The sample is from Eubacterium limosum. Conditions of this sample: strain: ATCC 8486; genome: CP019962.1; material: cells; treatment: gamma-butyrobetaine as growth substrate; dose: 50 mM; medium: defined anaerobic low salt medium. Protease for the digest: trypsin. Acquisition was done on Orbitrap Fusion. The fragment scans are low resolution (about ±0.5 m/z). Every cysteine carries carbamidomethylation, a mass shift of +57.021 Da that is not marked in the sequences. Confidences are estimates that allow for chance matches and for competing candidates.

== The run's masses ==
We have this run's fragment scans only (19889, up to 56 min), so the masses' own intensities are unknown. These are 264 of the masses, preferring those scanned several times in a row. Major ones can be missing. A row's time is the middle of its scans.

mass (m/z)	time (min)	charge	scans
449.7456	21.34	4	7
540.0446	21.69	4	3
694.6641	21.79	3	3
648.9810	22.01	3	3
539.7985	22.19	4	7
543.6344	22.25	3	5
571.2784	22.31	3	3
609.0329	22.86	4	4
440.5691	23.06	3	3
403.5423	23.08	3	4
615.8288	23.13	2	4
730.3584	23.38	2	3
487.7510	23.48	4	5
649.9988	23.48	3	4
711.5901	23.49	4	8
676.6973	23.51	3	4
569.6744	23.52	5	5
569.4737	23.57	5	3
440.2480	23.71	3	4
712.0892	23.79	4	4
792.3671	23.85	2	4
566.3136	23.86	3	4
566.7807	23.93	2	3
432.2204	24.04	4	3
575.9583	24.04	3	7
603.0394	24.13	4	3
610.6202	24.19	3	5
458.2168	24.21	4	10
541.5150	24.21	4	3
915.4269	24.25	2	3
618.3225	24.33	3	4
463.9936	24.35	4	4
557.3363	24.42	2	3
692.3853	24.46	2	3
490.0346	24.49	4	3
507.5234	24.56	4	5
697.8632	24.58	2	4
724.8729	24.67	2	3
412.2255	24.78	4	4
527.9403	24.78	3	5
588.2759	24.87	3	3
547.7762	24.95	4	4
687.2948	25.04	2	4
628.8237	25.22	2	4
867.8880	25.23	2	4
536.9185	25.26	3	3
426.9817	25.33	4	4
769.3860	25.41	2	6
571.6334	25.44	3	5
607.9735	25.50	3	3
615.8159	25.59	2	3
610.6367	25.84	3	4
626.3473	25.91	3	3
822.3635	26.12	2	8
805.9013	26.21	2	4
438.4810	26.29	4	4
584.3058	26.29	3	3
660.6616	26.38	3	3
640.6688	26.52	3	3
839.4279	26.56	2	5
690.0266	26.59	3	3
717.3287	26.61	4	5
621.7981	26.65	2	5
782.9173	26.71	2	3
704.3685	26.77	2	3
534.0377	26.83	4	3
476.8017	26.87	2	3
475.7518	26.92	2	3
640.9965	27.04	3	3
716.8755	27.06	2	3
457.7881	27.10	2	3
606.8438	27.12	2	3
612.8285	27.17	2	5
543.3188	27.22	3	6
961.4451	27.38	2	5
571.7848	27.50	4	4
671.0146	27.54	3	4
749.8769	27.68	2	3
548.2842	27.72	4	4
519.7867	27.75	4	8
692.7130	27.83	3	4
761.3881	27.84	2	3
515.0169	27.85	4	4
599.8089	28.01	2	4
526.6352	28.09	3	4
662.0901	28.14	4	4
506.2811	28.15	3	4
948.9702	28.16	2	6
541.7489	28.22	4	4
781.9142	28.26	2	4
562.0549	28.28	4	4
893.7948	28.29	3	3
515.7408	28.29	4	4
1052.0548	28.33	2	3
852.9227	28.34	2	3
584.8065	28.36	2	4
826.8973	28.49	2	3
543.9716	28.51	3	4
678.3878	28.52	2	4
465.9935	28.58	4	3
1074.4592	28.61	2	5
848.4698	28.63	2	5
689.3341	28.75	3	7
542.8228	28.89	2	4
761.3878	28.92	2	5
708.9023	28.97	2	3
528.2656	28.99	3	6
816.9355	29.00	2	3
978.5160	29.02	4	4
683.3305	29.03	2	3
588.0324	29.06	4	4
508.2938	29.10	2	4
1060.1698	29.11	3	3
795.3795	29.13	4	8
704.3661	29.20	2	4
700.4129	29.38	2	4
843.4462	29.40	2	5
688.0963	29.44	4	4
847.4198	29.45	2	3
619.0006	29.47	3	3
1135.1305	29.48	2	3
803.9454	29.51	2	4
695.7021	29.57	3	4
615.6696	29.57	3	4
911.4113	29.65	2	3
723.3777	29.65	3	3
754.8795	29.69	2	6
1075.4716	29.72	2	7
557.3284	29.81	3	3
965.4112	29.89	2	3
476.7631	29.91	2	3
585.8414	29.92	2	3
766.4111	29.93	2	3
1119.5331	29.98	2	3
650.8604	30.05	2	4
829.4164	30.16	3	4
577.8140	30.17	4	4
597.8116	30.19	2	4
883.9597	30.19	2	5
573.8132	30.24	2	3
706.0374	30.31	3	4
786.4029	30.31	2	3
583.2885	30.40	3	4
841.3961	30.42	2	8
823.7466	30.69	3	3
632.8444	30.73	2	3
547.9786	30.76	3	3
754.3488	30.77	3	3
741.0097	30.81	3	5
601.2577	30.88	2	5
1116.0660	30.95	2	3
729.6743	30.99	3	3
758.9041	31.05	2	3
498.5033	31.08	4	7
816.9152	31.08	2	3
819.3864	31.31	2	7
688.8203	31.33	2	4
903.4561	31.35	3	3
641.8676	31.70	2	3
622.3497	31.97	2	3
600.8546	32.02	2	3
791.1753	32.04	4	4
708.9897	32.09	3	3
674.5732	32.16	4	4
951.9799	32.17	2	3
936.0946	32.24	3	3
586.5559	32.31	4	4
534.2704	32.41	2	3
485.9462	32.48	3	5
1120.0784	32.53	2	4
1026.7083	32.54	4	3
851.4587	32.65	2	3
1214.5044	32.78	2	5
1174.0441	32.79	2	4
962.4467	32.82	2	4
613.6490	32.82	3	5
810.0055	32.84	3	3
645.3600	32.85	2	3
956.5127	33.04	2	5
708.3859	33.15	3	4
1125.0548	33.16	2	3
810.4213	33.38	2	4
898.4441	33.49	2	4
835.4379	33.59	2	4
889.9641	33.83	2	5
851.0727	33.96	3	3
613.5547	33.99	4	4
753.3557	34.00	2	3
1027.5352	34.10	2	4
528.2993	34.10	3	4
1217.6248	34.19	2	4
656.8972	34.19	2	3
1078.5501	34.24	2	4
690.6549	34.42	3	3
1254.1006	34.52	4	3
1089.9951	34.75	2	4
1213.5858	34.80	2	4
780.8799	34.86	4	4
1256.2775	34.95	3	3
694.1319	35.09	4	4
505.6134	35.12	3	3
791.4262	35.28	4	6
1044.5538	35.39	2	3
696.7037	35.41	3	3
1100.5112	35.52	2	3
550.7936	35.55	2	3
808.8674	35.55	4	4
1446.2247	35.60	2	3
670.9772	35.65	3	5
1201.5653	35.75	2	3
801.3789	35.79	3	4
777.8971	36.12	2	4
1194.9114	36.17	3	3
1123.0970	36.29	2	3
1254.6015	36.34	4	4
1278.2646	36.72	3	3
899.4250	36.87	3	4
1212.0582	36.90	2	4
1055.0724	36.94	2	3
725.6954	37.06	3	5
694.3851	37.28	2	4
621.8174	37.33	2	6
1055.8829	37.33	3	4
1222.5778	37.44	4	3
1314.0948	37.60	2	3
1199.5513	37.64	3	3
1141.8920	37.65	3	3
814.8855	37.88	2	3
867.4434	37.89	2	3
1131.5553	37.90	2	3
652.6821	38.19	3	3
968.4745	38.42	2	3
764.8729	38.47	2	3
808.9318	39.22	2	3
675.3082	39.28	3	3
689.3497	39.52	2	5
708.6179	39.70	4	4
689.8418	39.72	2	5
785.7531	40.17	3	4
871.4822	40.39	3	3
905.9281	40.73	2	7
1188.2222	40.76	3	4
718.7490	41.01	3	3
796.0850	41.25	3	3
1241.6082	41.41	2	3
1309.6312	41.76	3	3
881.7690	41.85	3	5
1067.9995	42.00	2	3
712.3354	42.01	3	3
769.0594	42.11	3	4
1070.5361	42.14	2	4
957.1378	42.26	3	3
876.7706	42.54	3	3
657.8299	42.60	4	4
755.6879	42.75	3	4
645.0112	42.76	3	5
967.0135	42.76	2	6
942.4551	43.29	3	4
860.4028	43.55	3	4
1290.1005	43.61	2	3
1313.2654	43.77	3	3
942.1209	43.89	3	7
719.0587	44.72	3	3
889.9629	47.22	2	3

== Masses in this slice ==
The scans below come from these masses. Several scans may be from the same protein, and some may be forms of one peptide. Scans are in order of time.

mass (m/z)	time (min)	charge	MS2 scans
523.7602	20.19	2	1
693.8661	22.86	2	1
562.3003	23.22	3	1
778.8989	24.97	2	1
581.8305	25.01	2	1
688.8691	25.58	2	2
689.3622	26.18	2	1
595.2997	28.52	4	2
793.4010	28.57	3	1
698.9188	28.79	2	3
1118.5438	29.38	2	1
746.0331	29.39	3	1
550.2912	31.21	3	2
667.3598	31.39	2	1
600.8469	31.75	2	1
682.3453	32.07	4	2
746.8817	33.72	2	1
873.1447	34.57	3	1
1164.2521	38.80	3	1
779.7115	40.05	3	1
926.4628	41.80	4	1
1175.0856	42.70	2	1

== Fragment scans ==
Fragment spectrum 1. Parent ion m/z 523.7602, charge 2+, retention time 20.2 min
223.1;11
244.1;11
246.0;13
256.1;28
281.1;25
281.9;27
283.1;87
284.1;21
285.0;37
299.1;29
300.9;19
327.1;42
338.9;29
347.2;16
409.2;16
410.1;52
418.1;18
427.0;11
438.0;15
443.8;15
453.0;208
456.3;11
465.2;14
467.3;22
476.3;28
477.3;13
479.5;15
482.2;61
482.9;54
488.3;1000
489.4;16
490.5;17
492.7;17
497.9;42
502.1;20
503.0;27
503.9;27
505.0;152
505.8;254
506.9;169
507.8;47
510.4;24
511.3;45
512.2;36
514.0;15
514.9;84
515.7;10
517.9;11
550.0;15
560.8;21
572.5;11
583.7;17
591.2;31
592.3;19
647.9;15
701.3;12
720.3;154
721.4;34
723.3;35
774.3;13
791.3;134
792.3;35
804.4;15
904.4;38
Fragment ions: 476.3 y4 | 591.2 y5 +D | 720.3 y6 +E | 791.3 y7 +A | 904.4 y8 +I | 453.0 y8^2+ | 488.3 y9^2+ +A | 256.1 b3 +AAI | 327.1 b4 +A | 299.1 a4 | 514.9 p-18^2+ | 721.4 y6 iso1 | 792.3 y7 iso1
Candidate peptides:
  AAIAEDETAR - 0.99

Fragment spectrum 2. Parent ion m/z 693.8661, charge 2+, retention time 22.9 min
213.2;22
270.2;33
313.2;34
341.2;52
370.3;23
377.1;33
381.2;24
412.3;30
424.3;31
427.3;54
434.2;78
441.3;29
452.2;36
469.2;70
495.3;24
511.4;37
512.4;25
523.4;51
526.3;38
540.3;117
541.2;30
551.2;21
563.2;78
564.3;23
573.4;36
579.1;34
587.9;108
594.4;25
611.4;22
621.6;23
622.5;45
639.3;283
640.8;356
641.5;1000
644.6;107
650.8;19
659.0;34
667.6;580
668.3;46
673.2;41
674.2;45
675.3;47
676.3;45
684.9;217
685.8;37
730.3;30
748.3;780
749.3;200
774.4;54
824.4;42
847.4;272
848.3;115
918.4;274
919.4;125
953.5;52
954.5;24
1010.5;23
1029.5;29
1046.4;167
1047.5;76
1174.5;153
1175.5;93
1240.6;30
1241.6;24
Fragment ions: 377.1 y3 +TEK | 434.2 y4 +G | 563.2 y5 +E | 748.3 y7 +GQ | 847.4 y8 +V | 424.3 y8^2+ | 918.4 y9 +A | 1046.4 y10 +Q | 1174.5 y12 +GA | 587.9 y12^2+ | 644.6 y13^2+ +L | 213.2 b2 +VL | 270.2 b3 +G | 341.2 b4 +A | 469.2 b5 +Q | 540.3 b6 +A | 639.3 b7 +V | 824.4 b9 +GQ | 953.5 b10 +E | 1010.5 b11 +G | 1240.6 b13 +TE | 673.2 y6-18 | 674.2 y6-17 | 730.3 y7-18 | 1029.5 y10-17 | 452.2 b5-17 | 523.4 b6-17 | 313.2 a4 | 441.3 a5 | 611.4 a7 | 684.9 p-18^2+ | 541.2 b6 iso1 | 564.3 y5 iso1 | 749.3 y7 iso1 | 848.3 y8 iso1 | 919.4 y9 iso1 | 954.5 b10 iso1 | 1047.5 y10 iso1 | 1175.5 y12 iso1 | 1241.6 b13 iso1
Candidate peptides:
  VLGAQAVGQEGTEK - 0.99

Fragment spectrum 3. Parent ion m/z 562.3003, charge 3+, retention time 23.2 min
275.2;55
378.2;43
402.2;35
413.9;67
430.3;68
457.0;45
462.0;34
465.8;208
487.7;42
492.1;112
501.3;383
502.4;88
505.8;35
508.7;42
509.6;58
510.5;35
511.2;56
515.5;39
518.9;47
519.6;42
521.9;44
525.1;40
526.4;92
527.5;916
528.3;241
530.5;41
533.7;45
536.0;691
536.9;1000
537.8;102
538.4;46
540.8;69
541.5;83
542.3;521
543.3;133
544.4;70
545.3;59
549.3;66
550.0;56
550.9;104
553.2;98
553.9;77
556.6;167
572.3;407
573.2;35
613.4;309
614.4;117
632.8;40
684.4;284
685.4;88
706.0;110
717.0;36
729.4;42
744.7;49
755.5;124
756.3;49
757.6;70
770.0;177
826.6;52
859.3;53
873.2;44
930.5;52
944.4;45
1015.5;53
Fragment ions: 275.2 y2 +QK | 542.3 y5 +PAV | 613.4 y6 +A | 684.4 y7 +A | 755.5 y8 +A | 826.6 y9 +A | 413.9 y9^2+ | 930.5 b11 | 465.8 b11^2+ | 501.3 b12^2+ +A | 536.9 b13^2+ +A | 572.3 b14^2+ +A | 706.0 b17^2+ +PAV | 528.3 b13-17^2+ or b13-18^2+ | 770.0 b18^2+ or y18-18^2+ | 556.6 p-18^3+ | 543.3 y5 iso1 | 685.4 y7 iso1 | 756.3 y8 iso1
Candidate peptides:
  KGGGASACGLAAAAPAVQK - 0.90

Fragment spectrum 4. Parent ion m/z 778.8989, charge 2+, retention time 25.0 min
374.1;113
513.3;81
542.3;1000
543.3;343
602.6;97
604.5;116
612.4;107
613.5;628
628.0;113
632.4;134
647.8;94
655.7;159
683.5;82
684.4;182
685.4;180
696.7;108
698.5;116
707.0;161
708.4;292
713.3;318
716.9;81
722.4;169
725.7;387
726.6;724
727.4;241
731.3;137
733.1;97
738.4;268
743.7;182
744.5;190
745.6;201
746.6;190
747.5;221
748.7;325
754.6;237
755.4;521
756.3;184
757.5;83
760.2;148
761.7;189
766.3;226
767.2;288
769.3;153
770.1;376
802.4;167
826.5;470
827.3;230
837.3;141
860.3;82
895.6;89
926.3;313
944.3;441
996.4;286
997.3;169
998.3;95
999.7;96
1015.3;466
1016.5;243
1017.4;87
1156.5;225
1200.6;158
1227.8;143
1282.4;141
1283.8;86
Compared with scan 3, this peptide measures about 128.10 Da lighter. The peaks in common include that scan's y5, y6, y7, y8 and y9. Shifted by that mass: scan 3's b11 to 802.4 (b10 here).
Fragment ions: 374.1 y3 +VQK | 542.3 y5 +PA | 613.5 y6 +A | 684.4 y7 +A | 755.4 y8 +A | 826.5 y9 +A | 996.4 y11 +GL | 1156.5 y12 +C | 731.3 b9 | 802.4 b10 +A | 944.3 b12 +AA | 1015.3 b13 +A | 1282.4 b16 +PAV | 926.3 b12-18 | 770.1 p-18^2+ | 543.3 y5 iso1 | 756.3 y8 iso1 | 827.3 y9 iso1 | 1016.5 b13 iso1
Candidate peptides:
  GGGASACGLAAAAPAVQK - 0.99

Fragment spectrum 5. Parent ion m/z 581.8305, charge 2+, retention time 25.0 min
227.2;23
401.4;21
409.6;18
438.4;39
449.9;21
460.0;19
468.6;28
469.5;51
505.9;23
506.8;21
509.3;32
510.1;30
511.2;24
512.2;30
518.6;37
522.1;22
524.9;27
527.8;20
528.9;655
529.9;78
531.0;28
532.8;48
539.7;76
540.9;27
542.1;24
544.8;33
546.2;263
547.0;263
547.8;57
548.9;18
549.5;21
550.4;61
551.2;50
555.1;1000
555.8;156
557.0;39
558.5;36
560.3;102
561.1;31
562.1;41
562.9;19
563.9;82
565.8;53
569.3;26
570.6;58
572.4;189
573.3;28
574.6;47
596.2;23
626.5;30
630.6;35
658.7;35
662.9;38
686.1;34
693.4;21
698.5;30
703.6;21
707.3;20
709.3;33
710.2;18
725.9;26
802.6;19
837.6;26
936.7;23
Fragment ions: 438.4 y4 | 509.3 y5 +A | 837.6 y8 +QTV | 936.7 y9 +V | 227.2 b2 +LL
Candidate peptides:
  LLVQTVAGM(+15.99)SK - 0.98

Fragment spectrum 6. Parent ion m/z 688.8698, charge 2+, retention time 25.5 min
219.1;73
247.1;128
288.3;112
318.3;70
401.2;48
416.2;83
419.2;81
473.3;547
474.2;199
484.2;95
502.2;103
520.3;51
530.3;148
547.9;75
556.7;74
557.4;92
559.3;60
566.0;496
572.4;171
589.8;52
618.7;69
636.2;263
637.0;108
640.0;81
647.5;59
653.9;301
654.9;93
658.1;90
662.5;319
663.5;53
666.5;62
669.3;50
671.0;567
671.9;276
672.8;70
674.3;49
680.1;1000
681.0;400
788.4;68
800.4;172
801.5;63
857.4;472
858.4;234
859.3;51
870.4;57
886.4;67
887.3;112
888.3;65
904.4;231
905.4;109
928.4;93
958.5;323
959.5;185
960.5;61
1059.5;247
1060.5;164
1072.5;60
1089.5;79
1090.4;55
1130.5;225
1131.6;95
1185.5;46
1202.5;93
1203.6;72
Fragment ions: 288.3 y2 +LR | 416.2 y3 +Q | 473.3 y4 +G | 572.4 y5 +V | 800.4 y7 +NN | 857.4 y8 +G | 958.5 y9 +T | 1059.5 y10 +T | 530.3 y10^2+ | 1130.5 y11 +A | 566.0 y11^2+ | 247.1 b2 +VF | 318.3 b3 +A | 419.2 b4 +T | 520.3 b5 +T | 904.4 b9 | 1089.5 b11 +GQ | 1202.5 b12 +L | 669.3 y6-17 | 401.2 b4-18 | 502.2 b5-18 | 559.3 b6-18 | 674.3 b7-17 | 788.4 b8-17 | 886.4 b9-18 | 887.3 b9-17 | 1072.5 b11-17 | 1185.5 b12-17 | 219.1 a2 | 680.1 p-18^2+ | 474.2 y4 iso1 | 801.5 y7 iso1 | 858.4 y8 iso1 | 888.3 b9-17 iso1 | 905.4 b9 iso1 | 959.5 y9 iso1 | 1060.5 y10 iso1 | 1090.4 b11 iso1 | 1131.6 y11 iso1 | 1203.6 b12 iso1
Candidate peptides:
  VFATTGNNVGQLR - 0.99

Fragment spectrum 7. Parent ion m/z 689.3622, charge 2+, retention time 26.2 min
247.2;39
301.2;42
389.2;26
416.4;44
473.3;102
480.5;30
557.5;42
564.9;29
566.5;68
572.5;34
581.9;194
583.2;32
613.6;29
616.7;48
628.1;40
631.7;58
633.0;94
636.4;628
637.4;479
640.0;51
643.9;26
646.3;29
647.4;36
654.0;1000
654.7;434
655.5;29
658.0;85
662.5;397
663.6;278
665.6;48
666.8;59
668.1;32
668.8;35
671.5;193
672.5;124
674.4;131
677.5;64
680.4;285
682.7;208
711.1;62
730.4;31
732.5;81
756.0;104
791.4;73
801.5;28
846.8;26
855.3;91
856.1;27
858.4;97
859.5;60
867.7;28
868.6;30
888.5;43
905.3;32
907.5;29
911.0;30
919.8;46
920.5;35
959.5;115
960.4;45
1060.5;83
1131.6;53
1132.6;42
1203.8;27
Against scan 6, this peptide measures about 0.98 Da heavier. The peaks in common include scan 6's b2, y3, y4 and y5.
Fragment ions: 416.4 y3 +QLR | 473.3 y4 +G | 572.5 y5 +V | 801.5 y7 +N(+0.98)N | 858.4 y8 +G | 959.5 y9 +T | 1060.5 y10 +T | 1131.6 y11 +A | 247.2 b2 +VF | 905.3 b9 | 1203.8 b12 +GQL | 674.4 b7-18 | 888.5 b9-17 | 680.4 p-18^2+ | 859.5 y8 iso1 | 960.4 y9 iso1 | 1132.6 y11 iso1
Candidate peptides:
  VFATTGN(+0.98)NVGQLR - 0.60
  VFATTGNN(+0.98)VGQLR - 0.25
These differ only in where the modification sits.

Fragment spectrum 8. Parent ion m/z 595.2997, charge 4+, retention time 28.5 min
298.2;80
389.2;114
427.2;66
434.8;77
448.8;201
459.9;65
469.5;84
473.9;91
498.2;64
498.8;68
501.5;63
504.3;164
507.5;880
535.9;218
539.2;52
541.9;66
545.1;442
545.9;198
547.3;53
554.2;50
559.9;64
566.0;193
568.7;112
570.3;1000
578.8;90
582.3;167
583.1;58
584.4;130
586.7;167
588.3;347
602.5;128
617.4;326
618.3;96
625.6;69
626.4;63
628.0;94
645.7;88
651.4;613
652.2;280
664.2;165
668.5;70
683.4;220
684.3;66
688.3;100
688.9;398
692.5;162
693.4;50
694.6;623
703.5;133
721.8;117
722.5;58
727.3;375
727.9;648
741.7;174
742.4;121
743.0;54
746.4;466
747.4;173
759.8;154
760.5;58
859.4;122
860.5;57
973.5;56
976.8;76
Fragment ions: 389.2 y3 +TLR | 504.3 y4 +D | 617.4 y5 +L | 746.4 y6 +E | 859.4 y7 +L | 973.5 y8 +N | 628.0 y11^2+ +GSH | 692.5 y12^2+ +E | 741.7 y13^2+ +V | 602.5 y17^3+ | 976.8 y18^2+ +F | 651.4 y18^3+ | 298.2 b3 +TPV | 427.2 b4 +E | 448.8 b9^2+ | 703.5 b14^2+ | 469.5 b14^3+ | 760.5 b15^2+ +N | 507.5 b15^3+ | 545.1 b16^3+ +L | 588.3 b17^3+ +E | 664.2 b19^3+ +LD | 694.6 y19^3+ or b14-18^2+ | 618.3 y5 iso1 | 747.4 y6 iso1 | 860.5 y7 iso1
Candidate peptides:
  TPVEFGAGHVEGSHNLELDTLR - 0.99

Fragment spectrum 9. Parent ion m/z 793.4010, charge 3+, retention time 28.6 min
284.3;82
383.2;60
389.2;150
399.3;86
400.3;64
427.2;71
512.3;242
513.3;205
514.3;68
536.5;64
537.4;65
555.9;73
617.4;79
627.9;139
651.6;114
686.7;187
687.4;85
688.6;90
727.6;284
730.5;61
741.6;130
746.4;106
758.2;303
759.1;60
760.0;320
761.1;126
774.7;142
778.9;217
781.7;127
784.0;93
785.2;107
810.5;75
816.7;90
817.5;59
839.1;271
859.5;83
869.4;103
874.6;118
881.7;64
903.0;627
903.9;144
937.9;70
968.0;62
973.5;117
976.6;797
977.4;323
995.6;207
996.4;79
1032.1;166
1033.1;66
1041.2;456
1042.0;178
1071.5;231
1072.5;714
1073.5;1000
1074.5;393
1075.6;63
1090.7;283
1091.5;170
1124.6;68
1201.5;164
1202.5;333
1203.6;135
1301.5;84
The same neutral mass as scan 8, at another charge and at about the same time. The peaks in common include scan 8's y3, y5, y6, y7, y8, y11^2+, y18^2+ and y18^3+.
Fragment ions: 389.2 y3 +TLR | 617.4 y5 +LD | 746.4 y6 +E | 859.5 y7 +L | 973.5 y8 +N | 555.9 y9^2+ +H | 627.9 y11^2+ +GS | 810.5 y14^2+ +HVE | 839.1 y15^2+ +G | 874.6 y16^2+ +A | 903.0 y17^2+ +G | 976.6 y18^2+ +F | 651.6 y18^3+ | 1041.2 y19^2+ +E | 1090.7 y20^2+ +V | 727.6 y20^3+ | 427.2 b4 | 1124.6 b11 | 881.7 b17^2+ | 937.9 b18^2+ +L | 1032.1 y19-18^2+ | 760.0 y21^3+ or b15^2+ | 995.6 b10 or b19^2+
Candidate peptides:
  TPVEFGAGHVEGSHNLELDTLR - 0.99

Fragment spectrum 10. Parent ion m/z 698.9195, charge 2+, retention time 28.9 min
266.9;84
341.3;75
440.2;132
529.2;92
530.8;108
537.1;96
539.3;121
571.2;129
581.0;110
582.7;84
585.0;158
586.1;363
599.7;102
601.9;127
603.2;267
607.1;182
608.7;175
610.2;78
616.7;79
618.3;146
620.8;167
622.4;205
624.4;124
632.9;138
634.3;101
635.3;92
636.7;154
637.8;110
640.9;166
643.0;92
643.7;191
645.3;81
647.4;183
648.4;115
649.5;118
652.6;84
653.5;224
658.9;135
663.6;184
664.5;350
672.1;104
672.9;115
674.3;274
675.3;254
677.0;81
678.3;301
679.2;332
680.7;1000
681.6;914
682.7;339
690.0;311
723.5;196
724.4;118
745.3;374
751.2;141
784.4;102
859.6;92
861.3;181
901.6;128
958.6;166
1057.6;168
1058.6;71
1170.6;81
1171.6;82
Fragment ions: 674.3 y8 | 745.3 y9 +A | 958.6 y12 +GGV | 1057.6 y13 +V | 1170.6 y14 +I | 586.1 y14^2+ | 652.6 b7 | 723.5 b8 +A | 624.4 a7 | 690.0 p-18^2+ | 724.4 b8 iso1 | 1058.6 y13 iso1
Candidate peptides:
  ILIVGGVAGGATAAAR - 0.90

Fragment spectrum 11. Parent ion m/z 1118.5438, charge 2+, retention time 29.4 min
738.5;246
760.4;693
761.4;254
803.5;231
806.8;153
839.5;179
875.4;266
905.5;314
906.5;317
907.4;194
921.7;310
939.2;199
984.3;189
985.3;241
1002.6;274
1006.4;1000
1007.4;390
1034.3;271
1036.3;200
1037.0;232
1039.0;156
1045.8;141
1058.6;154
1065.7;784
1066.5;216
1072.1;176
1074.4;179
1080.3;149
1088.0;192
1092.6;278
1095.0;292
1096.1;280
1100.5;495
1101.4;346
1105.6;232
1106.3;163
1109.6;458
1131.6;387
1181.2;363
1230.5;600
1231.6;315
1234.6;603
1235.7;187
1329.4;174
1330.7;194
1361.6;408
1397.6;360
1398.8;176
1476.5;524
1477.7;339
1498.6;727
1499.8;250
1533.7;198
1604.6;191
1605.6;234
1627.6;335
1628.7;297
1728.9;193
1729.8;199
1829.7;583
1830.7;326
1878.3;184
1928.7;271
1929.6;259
Fragment ions: 760.4 y8 | 875.4 y9 +D | 1006.4 y10 +M | 1105.6 y11 +V | 1234.6 y12 +E | 1397.6 y13 +Y | 1498.6 y14 +T | 1627.6 y15 +E | 1829.7 y17 +TT | 1928.7 y18 +V | 1002.6 b9 | 1230.5 b11 +EV | 1361.6 b12 +M | 1476.5 b13 +D | 1533.7 b14 +G | 1604.6 b15 +A | 984.3 b9-18 | 1109.6 p-18^2+ | 761.4 y8 iso1 | 1007.4 y10 iso1 | 1231.6 b11 iso1 | 1235.7 y12 iso1 | 1477.7 b13 iso1 | 1605.6 b15 iso1 | 1628.7 y15 iso1 | 1830.7 y17 iso1 | 1929.6 y18 iso1
Candidate peptides:
  GHIVTTETYEVMDGASGEVIK - 0.99

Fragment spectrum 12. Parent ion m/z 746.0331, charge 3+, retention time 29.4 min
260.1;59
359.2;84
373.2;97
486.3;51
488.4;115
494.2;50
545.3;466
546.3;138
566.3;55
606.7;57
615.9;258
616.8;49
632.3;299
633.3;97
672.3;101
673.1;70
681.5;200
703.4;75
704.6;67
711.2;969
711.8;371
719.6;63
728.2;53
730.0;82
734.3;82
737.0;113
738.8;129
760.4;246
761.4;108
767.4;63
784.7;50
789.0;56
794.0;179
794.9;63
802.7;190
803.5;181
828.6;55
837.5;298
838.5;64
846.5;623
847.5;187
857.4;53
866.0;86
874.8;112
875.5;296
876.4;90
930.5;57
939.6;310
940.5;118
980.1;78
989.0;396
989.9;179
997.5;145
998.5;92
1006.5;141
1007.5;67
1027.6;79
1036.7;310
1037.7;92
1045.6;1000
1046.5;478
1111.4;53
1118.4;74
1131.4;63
The same neutral mass as scan 11, in a different charge state and at about the same time. The peaks in common include that scan's y8, y9 and y10.
Fragment ions: 260.1 y2 +IK | 359.2 y3 +V | 488.4 y4 +E | 545.3 y5 +G | 632.3 y6 +S | 703.4 y7 +A | 760.4 y8 +G | 875.5 y9 +D | 1006.5 y10 +M | 1131.4 b10 | 566.3 b10^2+ | 615.9 b11^2+ +V | 681.5 b12^2+ +M | 738.8 b13^2+ +D | 767.4 b14^2+ +G | 802.7 b15^2+ +A | 846.5 b16^2+ +S | 874.8 b17^2+ +G | 939.6 b18^2+ +E | 989.0 b19^2+ +V | 1045.6 b20^2+ +I | 857.4 y9-18 | 672.3 b12-18^2+ | 730.0 b13-18^2+ | 794.0 b15-18^2+ | 837.5 b16-18^2+ | 866.0 b17-18^2+ | 930.5 b18-18^2+ | 980.1 b19-18^2+ | 1036.7 b20-18^2+ | 546.3 y5 iso1 | 633.3 y6 iso1 | 761.4 y8 iso1 | 876.4 y9 iso1 | 1007.5 y10 iso1
Candidate peptides:
  GHIVTTETYEVMDGASGEVIK - 0.99

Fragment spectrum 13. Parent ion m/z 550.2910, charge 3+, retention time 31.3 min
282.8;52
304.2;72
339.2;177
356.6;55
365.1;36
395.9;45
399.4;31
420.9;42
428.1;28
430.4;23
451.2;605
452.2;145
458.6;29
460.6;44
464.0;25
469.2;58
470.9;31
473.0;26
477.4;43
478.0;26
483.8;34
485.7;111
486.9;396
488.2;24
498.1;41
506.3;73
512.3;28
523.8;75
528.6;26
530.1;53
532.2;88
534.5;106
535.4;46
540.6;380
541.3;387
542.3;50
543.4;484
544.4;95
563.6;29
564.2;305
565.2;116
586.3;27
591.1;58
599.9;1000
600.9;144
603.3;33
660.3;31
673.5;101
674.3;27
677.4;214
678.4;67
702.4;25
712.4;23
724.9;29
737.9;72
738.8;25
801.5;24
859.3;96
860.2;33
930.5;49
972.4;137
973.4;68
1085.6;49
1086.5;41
Fragment ions: 304.2 y2 +ER | 451.2 y3 +F | 564.2 y4 +L | 677.4 y5 +I | 395.9 y6^2+ +I | 859.3 b7 | 972.4 b8 +I | 486.9 b8^2+ | 1085.6 b9 +I | 543.4 b9^2+ | 599.9 b10^2+ +L | 673.5 b11^2+ +F | 660.3 y5-17 | 469.2 b4-17 | 534.5 b9-18^2+ | 339.2 b3-18 or y5^2+ | 452.2 y3 iso1 | 565.2 y4 iso1 | 678.4 y5 iso1 | 860.2 b7 iso1 | 973.4 b8 iso1 | 1086.5 b9 iso1
Candidate peptides:
  RLSEEDEIILFER - 0.99

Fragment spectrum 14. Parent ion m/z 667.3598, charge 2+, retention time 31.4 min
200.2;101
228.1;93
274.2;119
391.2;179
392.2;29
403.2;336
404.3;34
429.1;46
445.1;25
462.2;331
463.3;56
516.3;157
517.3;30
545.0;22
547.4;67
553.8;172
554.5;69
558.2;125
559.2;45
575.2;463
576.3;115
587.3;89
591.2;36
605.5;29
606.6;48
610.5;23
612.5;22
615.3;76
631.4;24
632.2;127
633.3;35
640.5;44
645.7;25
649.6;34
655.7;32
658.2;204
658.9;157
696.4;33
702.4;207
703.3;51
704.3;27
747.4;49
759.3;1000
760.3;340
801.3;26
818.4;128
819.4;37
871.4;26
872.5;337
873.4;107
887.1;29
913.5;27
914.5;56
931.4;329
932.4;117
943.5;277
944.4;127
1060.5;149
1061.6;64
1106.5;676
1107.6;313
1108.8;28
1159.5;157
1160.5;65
Fragment ions: 274.2 y2 +VR | 403.2 y3 +E | 516.3 y4 +I | 587.3 y5 +A | 702.4 y6 +D | 759.3 y7 +G | 872.5 y8 +I | 943.5 y9 +A | 1106.5 y10 +Y | 553.8 y10^2+ | 228.1 b2 +NI | 391.2 b3 +Y | 462.2 b4 +A | 575.2 b5 +I | 632.2 b6 +G | 747.4 b7 +D | 818.4 b8 +A | 931.4 b9 +I | 1060.5 b10 +E | 1159.5 b11 +V | 445.1 b4-17 | 558.2 b5-17 | 615.3 b6-17 | 801.3 b8-17 | 913.5 b9-18 | 914.5 b9-17 | 200.2 a2 | 547.4 a5 | 658.2 p-18^2+ | 392.2 b3 iso1 | 404.3 y3 iso1 | 463.3 b4 iso1 | 517.3 y4 iso1 | 559.2 b5-17 iso1 | 576.3 b5 iso1 | 633.3 b6 iso1 | 703.3 y6 iso1 | 760.3 y7 iso1 | 819.4 b8 iso1 | 873.4 y8 iso1 | 932.4 b9 iso1 | 944.4 y9 iso1 | 1061.6 b10 iso1 | 1107.6 y10 iso1 | 1160.5 b11 iso1
Candidate peptides:
  NIYAIGDAIEVR - 0.99

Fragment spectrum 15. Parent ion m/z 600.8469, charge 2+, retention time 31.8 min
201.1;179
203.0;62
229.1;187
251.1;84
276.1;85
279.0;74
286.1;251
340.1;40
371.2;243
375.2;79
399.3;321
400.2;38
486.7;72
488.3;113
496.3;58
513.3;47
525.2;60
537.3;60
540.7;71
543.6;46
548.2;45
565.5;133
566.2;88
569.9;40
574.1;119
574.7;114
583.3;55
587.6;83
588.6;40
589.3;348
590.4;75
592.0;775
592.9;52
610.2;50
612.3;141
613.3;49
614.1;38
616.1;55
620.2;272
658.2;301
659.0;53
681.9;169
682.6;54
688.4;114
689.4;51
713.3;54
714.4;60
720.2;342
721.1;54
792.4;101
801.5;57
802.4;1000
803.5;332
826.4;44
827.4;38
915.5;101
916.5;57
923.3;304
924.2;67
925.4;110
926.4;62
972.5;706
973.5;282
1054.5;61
Fragment ions: 276.1 y2 +EK | 375.2 y3 +V | 488.3 y4 +L | 589.3 y5 +T | 688.4 y6 +V | 802.4 y7 +N | 915.5 y8 +I | 972.5 y9 +G | 229.1 b2 +DL | 286.1 b3 +G | 399.3 b4 +I | 513.3 b5 +N | 612.3 b6 +V | 713.3 b7 +T | 826.4 b8 +L | 925.4 b9 +V | 1054.5 b10 +E | 496.3 b5-17 | 201.1 a2 | 371.2 a4 | 592.0 p-18^2+ | 400.2 b4 iso1 | 590.4 y5 iso1 | 613.3 b6 iso1 | 689.4 y6 iso1 | 803.5 y7 iso1 | 916.5 y8 iso1 | 926.4 b9 iso1 | 973.5 y9 iso1
Candidate peptides:
  DLGINVTLVEK - 0.99

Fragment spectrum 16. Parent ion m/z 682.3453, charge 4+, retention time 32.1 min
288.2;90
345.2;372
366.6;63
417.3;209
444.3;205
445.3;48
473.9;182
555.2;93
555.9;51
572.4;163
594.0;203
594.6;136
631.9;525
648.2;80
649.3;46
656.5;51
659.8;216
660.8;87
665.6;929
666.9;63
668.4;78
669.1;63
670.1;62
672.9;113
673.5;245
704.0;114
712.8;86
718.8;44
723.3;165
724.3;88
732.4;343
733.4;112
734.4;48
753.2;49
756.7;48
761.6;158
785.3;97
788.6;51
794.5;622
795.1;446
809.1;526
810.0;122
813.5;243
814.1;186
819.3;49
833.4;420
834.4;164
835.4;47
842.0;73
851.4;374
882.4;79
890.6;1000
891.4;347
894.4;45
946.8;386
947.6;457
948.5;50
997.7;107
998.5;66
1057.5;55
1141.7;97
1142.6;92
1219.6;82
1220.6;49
Fragment ions: 288.2 y2 +LR | 345.2 y3 +G | 444.3 y4 +V | 572.4 y5 +Q | 732.4 y6 +C | 833.4 y7 +T | 417.3 y7^2+ | 473.9 y8^2+ +I | 723.3 b6 | 704.0 b12^2+ | 809.1 b14^2+ +PL | 890.6 b15^2+ +Y | 594.0 b15^3+ | 946.8 b16^2+ +I | 631.9 b16^3+ | 997.7 b17^2+ +T | 665.6 b17^3+ | 1141.7 b19^2+ +CQ | 761.6 b19^3+ | 794.5 b20^3+ +V | 1219.6 b21^2+ +G | 813.5 b21^3+ | 851.4 b22^3+ +L | 555.2 y5-17 or y9^2+ | 445.3 y4 iso1 | 724.3 b6 iso1 | 733.4 y6 iso1 | 834.4 y7 iso1
Candidate peptides:
  DHIDEIPVDKDEPLYITCQVGLR with an M+1 precursor - 0.99

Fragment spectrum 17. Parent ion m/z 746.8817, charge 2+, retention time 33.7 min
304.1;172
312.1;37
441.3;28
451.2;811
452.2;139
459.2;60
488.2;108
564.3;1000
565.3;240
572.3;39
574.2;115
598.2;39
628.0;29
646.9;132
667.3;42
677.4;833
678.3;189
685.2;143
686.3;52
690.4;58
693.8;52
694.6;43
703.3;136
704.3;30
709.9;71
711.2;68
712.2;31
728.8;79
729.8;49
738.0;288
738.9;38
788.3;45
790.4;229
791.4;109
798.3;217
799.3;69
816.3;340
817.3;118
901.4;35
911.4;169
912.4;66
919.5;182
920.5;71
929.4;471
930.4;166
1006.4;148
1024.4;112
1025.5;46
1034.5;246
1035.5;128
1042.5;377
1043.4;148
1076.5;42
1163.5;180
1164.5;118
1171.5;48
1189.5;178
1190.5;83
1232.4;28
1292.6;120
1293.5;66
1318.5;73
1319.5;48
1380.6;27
Against scan 13, this peptide measures about 156.10 Da lighter. Shared peaks include scan 13's y2, y3, y4 and y5. Shifted by that mass: scan 13's b7 to 703.3 (b6 here), b8 to 816.3 (b7 here), b9 to 929.4 (b8 here).
Fragment ions: 304.1 y2 +ER | 451.2 y3 +F | 564.3 y4 +L | 677.4 y5 +I | 790.4 y6 +I | 919.5 y7 +E | 1034.5 y8 +D | 1163.5 y9 +E | 1292.6 y10 +E | 646.9 y10^2+ | 690.4 y11^2+ +S | 459.2 b4 | 574.2 b5 +D | 703.3 b6 +E | 816.3 b7 +I | 929.4 b8 +I | 1042.5 b9 +L | 1189.5 b10 +F | 1318.5 b11 +E | 312.1 b3-18 | 441.3 b4-18 | 685.2 b6-18 | 798.3 b7-18 | 911.4 b8-18 | 1024.4 b9-18 | 1171.5 b10-18 | 788.3 a7 | 738.0 p-18^2+ | 452.2 y3 iso1 | 565.3 y4 iso1 | 678.3 y5 iso1 | 686.3 b6-18 iso1 | 704.3 b6 iso1 | 791.4 y6 iso1 | 817.3 b7 iso1 | 912.4 b8-18 iso1 | 920.5 y7 iso1 | 930.4 b8 iso1 | 1025.5 b9-18 iso1 | 1035.5 y8 iso1 | 1043.4 b9 iso1 | 1164.5 y9 iso1 | 1190.5 b10 iso1 | 1293.5 y10 iso1 | 1319.5 b11 iso1
Candidate peptides:
  LSEEDEIILFER - 0.99

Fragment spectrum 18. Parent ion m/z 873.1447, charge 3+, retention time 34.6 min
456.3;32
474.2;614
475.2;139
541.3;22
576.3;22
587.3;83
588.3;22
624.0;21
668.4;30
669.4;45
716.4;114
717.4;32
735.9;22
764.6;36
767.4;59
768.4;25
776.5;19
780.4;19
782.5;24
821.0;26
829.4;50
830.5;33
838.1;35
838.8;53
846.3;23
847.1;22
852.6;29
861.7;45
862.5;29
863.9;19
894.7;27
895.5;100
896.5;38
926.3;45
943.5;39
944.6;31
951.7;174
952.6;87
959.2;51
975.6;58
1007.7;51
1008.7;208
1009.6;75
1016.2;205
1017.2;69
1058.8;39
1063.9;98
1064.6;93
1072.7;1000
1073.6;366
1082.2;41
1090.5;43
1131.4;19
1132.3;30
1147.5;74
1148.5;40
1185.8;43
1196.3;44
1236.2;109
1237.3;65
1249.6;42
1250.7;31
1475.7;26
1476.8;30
Fragment ions: 474.2 y4 | 587.3 y5 +I | 716.4 y6 +E | 829.4 y7 +L | 943.5 y8 +N | 1090.5 y9 +F | 1147.5 y10 +G | 624.0 y11^2+ +V | 1082.2 y19^2+ | 1196.3 y21^2+ +EV | 668.4 b6 | 767.4 b7 +V | 895.5 b8 +K | 735.9 b13^2+ | 764.6 b14^2+ +G | 838.1 b15^2+ +F | 951.7 b17^2+ +NL | 1072.7 b19^2+ +EI | 1185.8 b21^2+ +PE | 1236.2 b22^2+ +T | 456.3 y4-18 | 541.3 a5 | 1016.2 b18^2+ or y18-18^2+ | 1063.9 b19-18^2+ or b19-17^2+ | 475.2 y4 iso1 | 588.3 y5 iso1 | 717.4 y6 iso1 | 768.4 b7 iso1 | 830.5 y7 iso1 | 896.5 b8 iso1 | 1148.5 y10 iso1
Candidate peptides:
  LIEVNVVKPSYEVGFNLEIPETK - 0.99

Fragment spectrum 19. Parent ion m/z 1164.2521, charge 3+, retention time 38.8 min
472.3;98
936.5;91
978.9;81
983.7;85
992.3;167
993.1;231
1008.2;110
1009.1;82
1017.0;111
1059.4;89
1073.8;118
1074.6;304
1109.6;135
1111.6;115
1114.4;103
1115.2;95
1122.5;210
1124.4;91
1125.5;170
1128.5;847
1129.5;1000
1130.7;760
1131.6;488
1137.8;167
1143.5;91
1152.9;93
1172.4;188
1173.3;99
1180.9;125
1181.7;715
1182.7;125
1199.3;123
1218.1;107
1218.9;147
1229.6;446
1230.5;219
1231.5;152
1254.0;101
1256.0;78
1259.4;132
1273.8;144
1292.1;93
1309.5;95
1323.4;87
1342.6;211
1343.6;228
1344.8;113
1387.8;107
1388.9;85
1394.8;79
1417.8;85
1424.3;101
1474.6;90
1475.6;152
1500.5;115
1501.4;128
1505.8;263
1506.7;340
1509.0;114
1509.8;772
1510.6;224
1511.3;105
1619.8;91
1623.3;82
Fragment ions: none
Candidate peptides: no reliable match

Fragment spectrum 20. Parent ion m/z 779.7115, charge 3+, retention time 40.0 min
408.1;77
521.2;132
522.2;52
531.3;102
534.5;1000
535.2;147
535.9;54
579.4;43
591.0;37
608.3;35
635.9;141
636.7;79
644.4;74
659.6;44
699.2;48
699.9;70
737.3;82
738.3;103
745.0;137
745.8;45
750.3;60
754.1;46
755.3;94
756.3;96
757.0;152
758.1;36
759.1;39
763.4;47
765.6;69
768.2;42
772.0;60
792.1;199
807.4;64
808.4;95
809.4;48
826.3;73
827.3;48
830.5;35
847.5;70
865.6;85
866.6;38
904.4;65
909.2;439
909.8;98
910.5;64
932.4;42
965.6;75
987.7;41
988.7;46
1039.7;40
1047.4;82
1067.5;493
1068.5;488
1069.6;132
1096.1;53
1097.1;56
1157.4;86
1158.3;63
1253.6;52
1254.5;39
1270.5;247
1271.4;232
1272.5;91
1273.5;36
Fragment ions: 531.3 y5 | 644.4 y6 +I | 807.4 y7 +Y | 1067.5 y9 +PY | 534.5 y9^2+ | 591.0 y10^2+ +L | 699.2 y12^2+ +CG | 756.3 y13^2+ +N | 792.1 y14^2+ +A | 865.6 y15^2+ +F | 909.2 y16^2+ +S | 965.6 y17^2+ +I | 1047.4 y18^2+ +Y | 408.1 b3 +DEY | 521.2 b4 +I | 608.3 b5 +S | 755.3 b6 +F | 826.3 b7 +A | 1157.4 b10 +NCG | 1270.5 b11 +L | 635.9 b11^2+ | 847.5 b14^2+ +PYY | 932.4 b16^2+ +IG | 1096.1 b19^2+ +DVI | 737.3 b6-18 | 738.3 b6-17 | 808.4 b7-18 | 522.2 b4 iso1 | 809.4 b7-18 iso1 | 827.3 b7 iso1 | 1158.3 b10 iso1 | 1271.4 b11 iso1
Candidate peptides:
  DEYISFANCGLPYYIGDVIK - 0.99

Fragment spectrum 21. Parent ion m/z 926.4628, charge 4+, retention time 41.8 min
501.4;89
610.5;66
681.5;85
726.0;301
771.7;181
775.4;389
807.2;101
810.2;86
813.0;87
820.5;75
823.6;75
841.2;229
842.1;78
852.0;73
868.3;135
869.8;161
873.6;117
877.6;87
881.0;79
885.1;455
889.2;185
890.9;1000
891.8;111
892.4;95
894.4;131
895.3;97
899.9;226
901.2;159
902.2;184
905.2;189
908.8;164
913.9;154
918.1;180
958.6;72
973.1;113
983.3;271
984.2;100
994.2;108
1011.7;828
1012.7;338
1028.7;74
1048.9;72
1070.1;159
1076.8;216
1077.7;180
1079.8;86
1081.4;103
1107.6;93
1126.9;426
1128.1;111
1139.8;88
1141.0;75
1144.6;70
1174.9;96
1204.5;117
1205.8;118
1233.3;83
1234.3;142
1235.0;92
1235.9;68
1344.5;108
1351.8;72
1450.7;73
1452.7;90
Fragment ions: none
Candidate peptides: no reliable match

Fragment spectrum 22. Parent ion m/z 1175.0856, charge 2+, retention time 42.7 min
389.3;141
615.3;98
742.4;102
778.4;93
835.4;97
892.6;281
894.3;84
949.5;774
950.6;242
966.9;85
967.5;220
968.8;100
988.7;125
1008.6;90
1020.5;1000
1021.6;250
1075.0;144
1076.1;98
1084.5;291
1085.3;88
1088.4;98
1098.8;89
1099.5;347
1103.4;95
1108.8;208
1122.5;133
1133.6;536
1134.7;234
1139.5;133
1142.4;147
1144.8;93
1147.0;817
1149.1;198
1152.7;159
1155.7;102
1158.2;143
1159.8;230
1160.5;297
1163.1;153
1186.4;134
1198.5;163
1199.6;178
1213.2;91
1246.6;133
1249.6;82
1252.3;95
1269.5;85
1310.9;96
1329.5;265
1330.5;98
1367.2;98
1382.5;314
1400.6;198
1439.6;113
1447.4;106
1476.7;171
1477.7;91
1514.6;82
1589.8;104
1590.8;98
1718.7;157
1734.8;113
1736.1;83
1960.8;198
Fragment ions: 389.3 y3 +DVR | 615.3 y5 +LL | 778.4 y6 +Y | 835.4 y7 +G | 892.6 y8 +G | 949.5 y9 +G | 1020.5 y10 +A | 1133.6 y11 +I | 1246.6 y12 +I | 1476.7 y14 +DD | 1589.8 y15 +I | 1718.7 y16 +E | 1075.0 y19^2+ +EWD | 1103.4 b9 | 1329.5 b11 +II | 1400.6 b12 +A | 1514.6 b14 +GG | 1734.8 b16 +GY | 1960.8 b18 +LL | 742.4 b6-18 | 1198.5 b10-18 | 1382.5 b12-18 | 1439.6 b13-18 | 950.6 y9 iso1 | 1021.6 y10 iso1 | 1134.7 y11 iso1 | 1330.5 b11 iso1 | 1477.7 y14 iso1 | 1590.8 y15 iso1
Candidate peptides:
  TVEWDEIDDIIAGGGYLLDVR - 0.99

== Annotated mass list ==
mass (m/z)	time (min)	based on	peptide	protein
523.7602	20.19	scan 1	AAIAEDETAR	GntR family transcriptional regulator (A0A0U2WQM6)
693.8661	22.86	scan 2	VLGAQAVGQEGTEK	Pyridine nucleotide-disulfide oxidoreductase (A0AAC9QRD9)
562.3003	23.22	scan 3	KGGGASACGLAAAAPAVQK	Pyridine nucleotide-disulfide oxidoreductase (A0AAC9QRD9)
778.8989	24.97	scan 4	GGGASACGLAAAAPAVQK	Pyridine nucleotide-disulfide oxidoreductase (A0AAC9QRD9)
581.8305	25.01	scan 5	LLVQTVAGM(+15.99)SK	Pyridine nucleotide-disulfide oxidoreductase (A0AAC9QRD9)
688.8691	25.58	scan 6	VFATTGNNVGQLR	Pyridine nucleotide-disulfide oxidoreductase (A0AAC9QRD9)
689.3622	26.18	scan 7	VFATTGN(+0.98)NVGQLR (site uncertain)	Pyridine nucleotide-disulfide oxidoreductase (A0AAC9QRD9)
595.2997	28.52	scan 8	TPVEFGAGHVEGSHNLELDTLR	Pyridine nucleotide-disulfide oxidoreductase (A0AAC9QRD9)
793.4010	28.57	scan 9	TPVEFGAGHVEGSHNLELDTLR	Pyridine nucleotide-disulfide oxidoreductase (A0AAC9QRD9)
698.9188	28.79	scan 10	ILIVGGVAGGATAAAR	Pyridine nucleotide-disulfide oxidoreductase (A0AAC9QRD9)
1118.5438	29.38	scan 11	GHIVTTETYEVMDGASGEVIK	Pyridine nucleotide-disulfide oxidoreductase (A0AAC9QRD9)
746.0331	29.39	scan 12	GHIVTTETYEVMDGASGEVIK	Pyridine nucleotide-disulfide oxidoreductase (A0AAC9QRD9)
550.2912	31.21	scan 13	RLSEEDEIILFER	Pyridine nucleotide-disulfide oxidoreductase (A0AAC9QRD9)
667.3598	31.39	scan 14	NIYAIGDAIEVR	Pyridine nucleotide-disulfide oxidoreductase (A0AAC9QRD9)
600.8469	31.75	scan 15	DLGINVTLVEK	Pyridine nucleotide-disulfide oxidoreductase (A0AAC9QRD9)
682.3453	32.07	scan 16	DHIDEIPVDKDEPLYITCQVGLR with an M+1 precursor	Pyridine nucleotide-disulfide oxidoreductase (A0AAC9QRD9)
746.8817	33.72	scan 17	LSEEDEIILFER	Pyridine nucleotide-disulfide oxidoreductase (A0AAC9QRD9)
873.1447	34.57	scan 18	LIEVNVVKPSYEVGFNLEIPETK	GntR family transcriptional regulator (A0A0U2WQM6)
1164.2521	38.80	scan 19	unknown	-
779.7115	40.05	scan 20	DEYISFANCGLPYYIGDVIK	Pyridine nucleotide-disulfide oxidoreductase (A0AAC9QRD9)
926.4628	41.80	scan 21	unknown	-
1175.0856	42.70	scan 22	TVEWDEIDDIIAGGGYLLDVR	Pyridine nucleotide-disulfide oxidoreductase (A0AAC9QRD9)

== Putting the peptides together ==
- Scans 1 and 18: 2 peptides of GntR family transcriptional regulator (B2M23_05765, A0A0U2WQM6). These scans cover residues 95-117 and 179-188 of its 234 residues.
- Scans 2, 3, 4, 5, 6, 7, 8, 9, 10, 11, 12, 13, 14, 15, 16, 17, 20 and 22: 15 peptides of Pyridine nucleotide-disulfide oxidoreductase (B2M23_01280, A0AAC9QRD9). These scans cover residues 4-19, 22-54, 59-69, 173-183, 263-295, 344-356, 395-408, 461-526 and 657-675 of its 829 residues.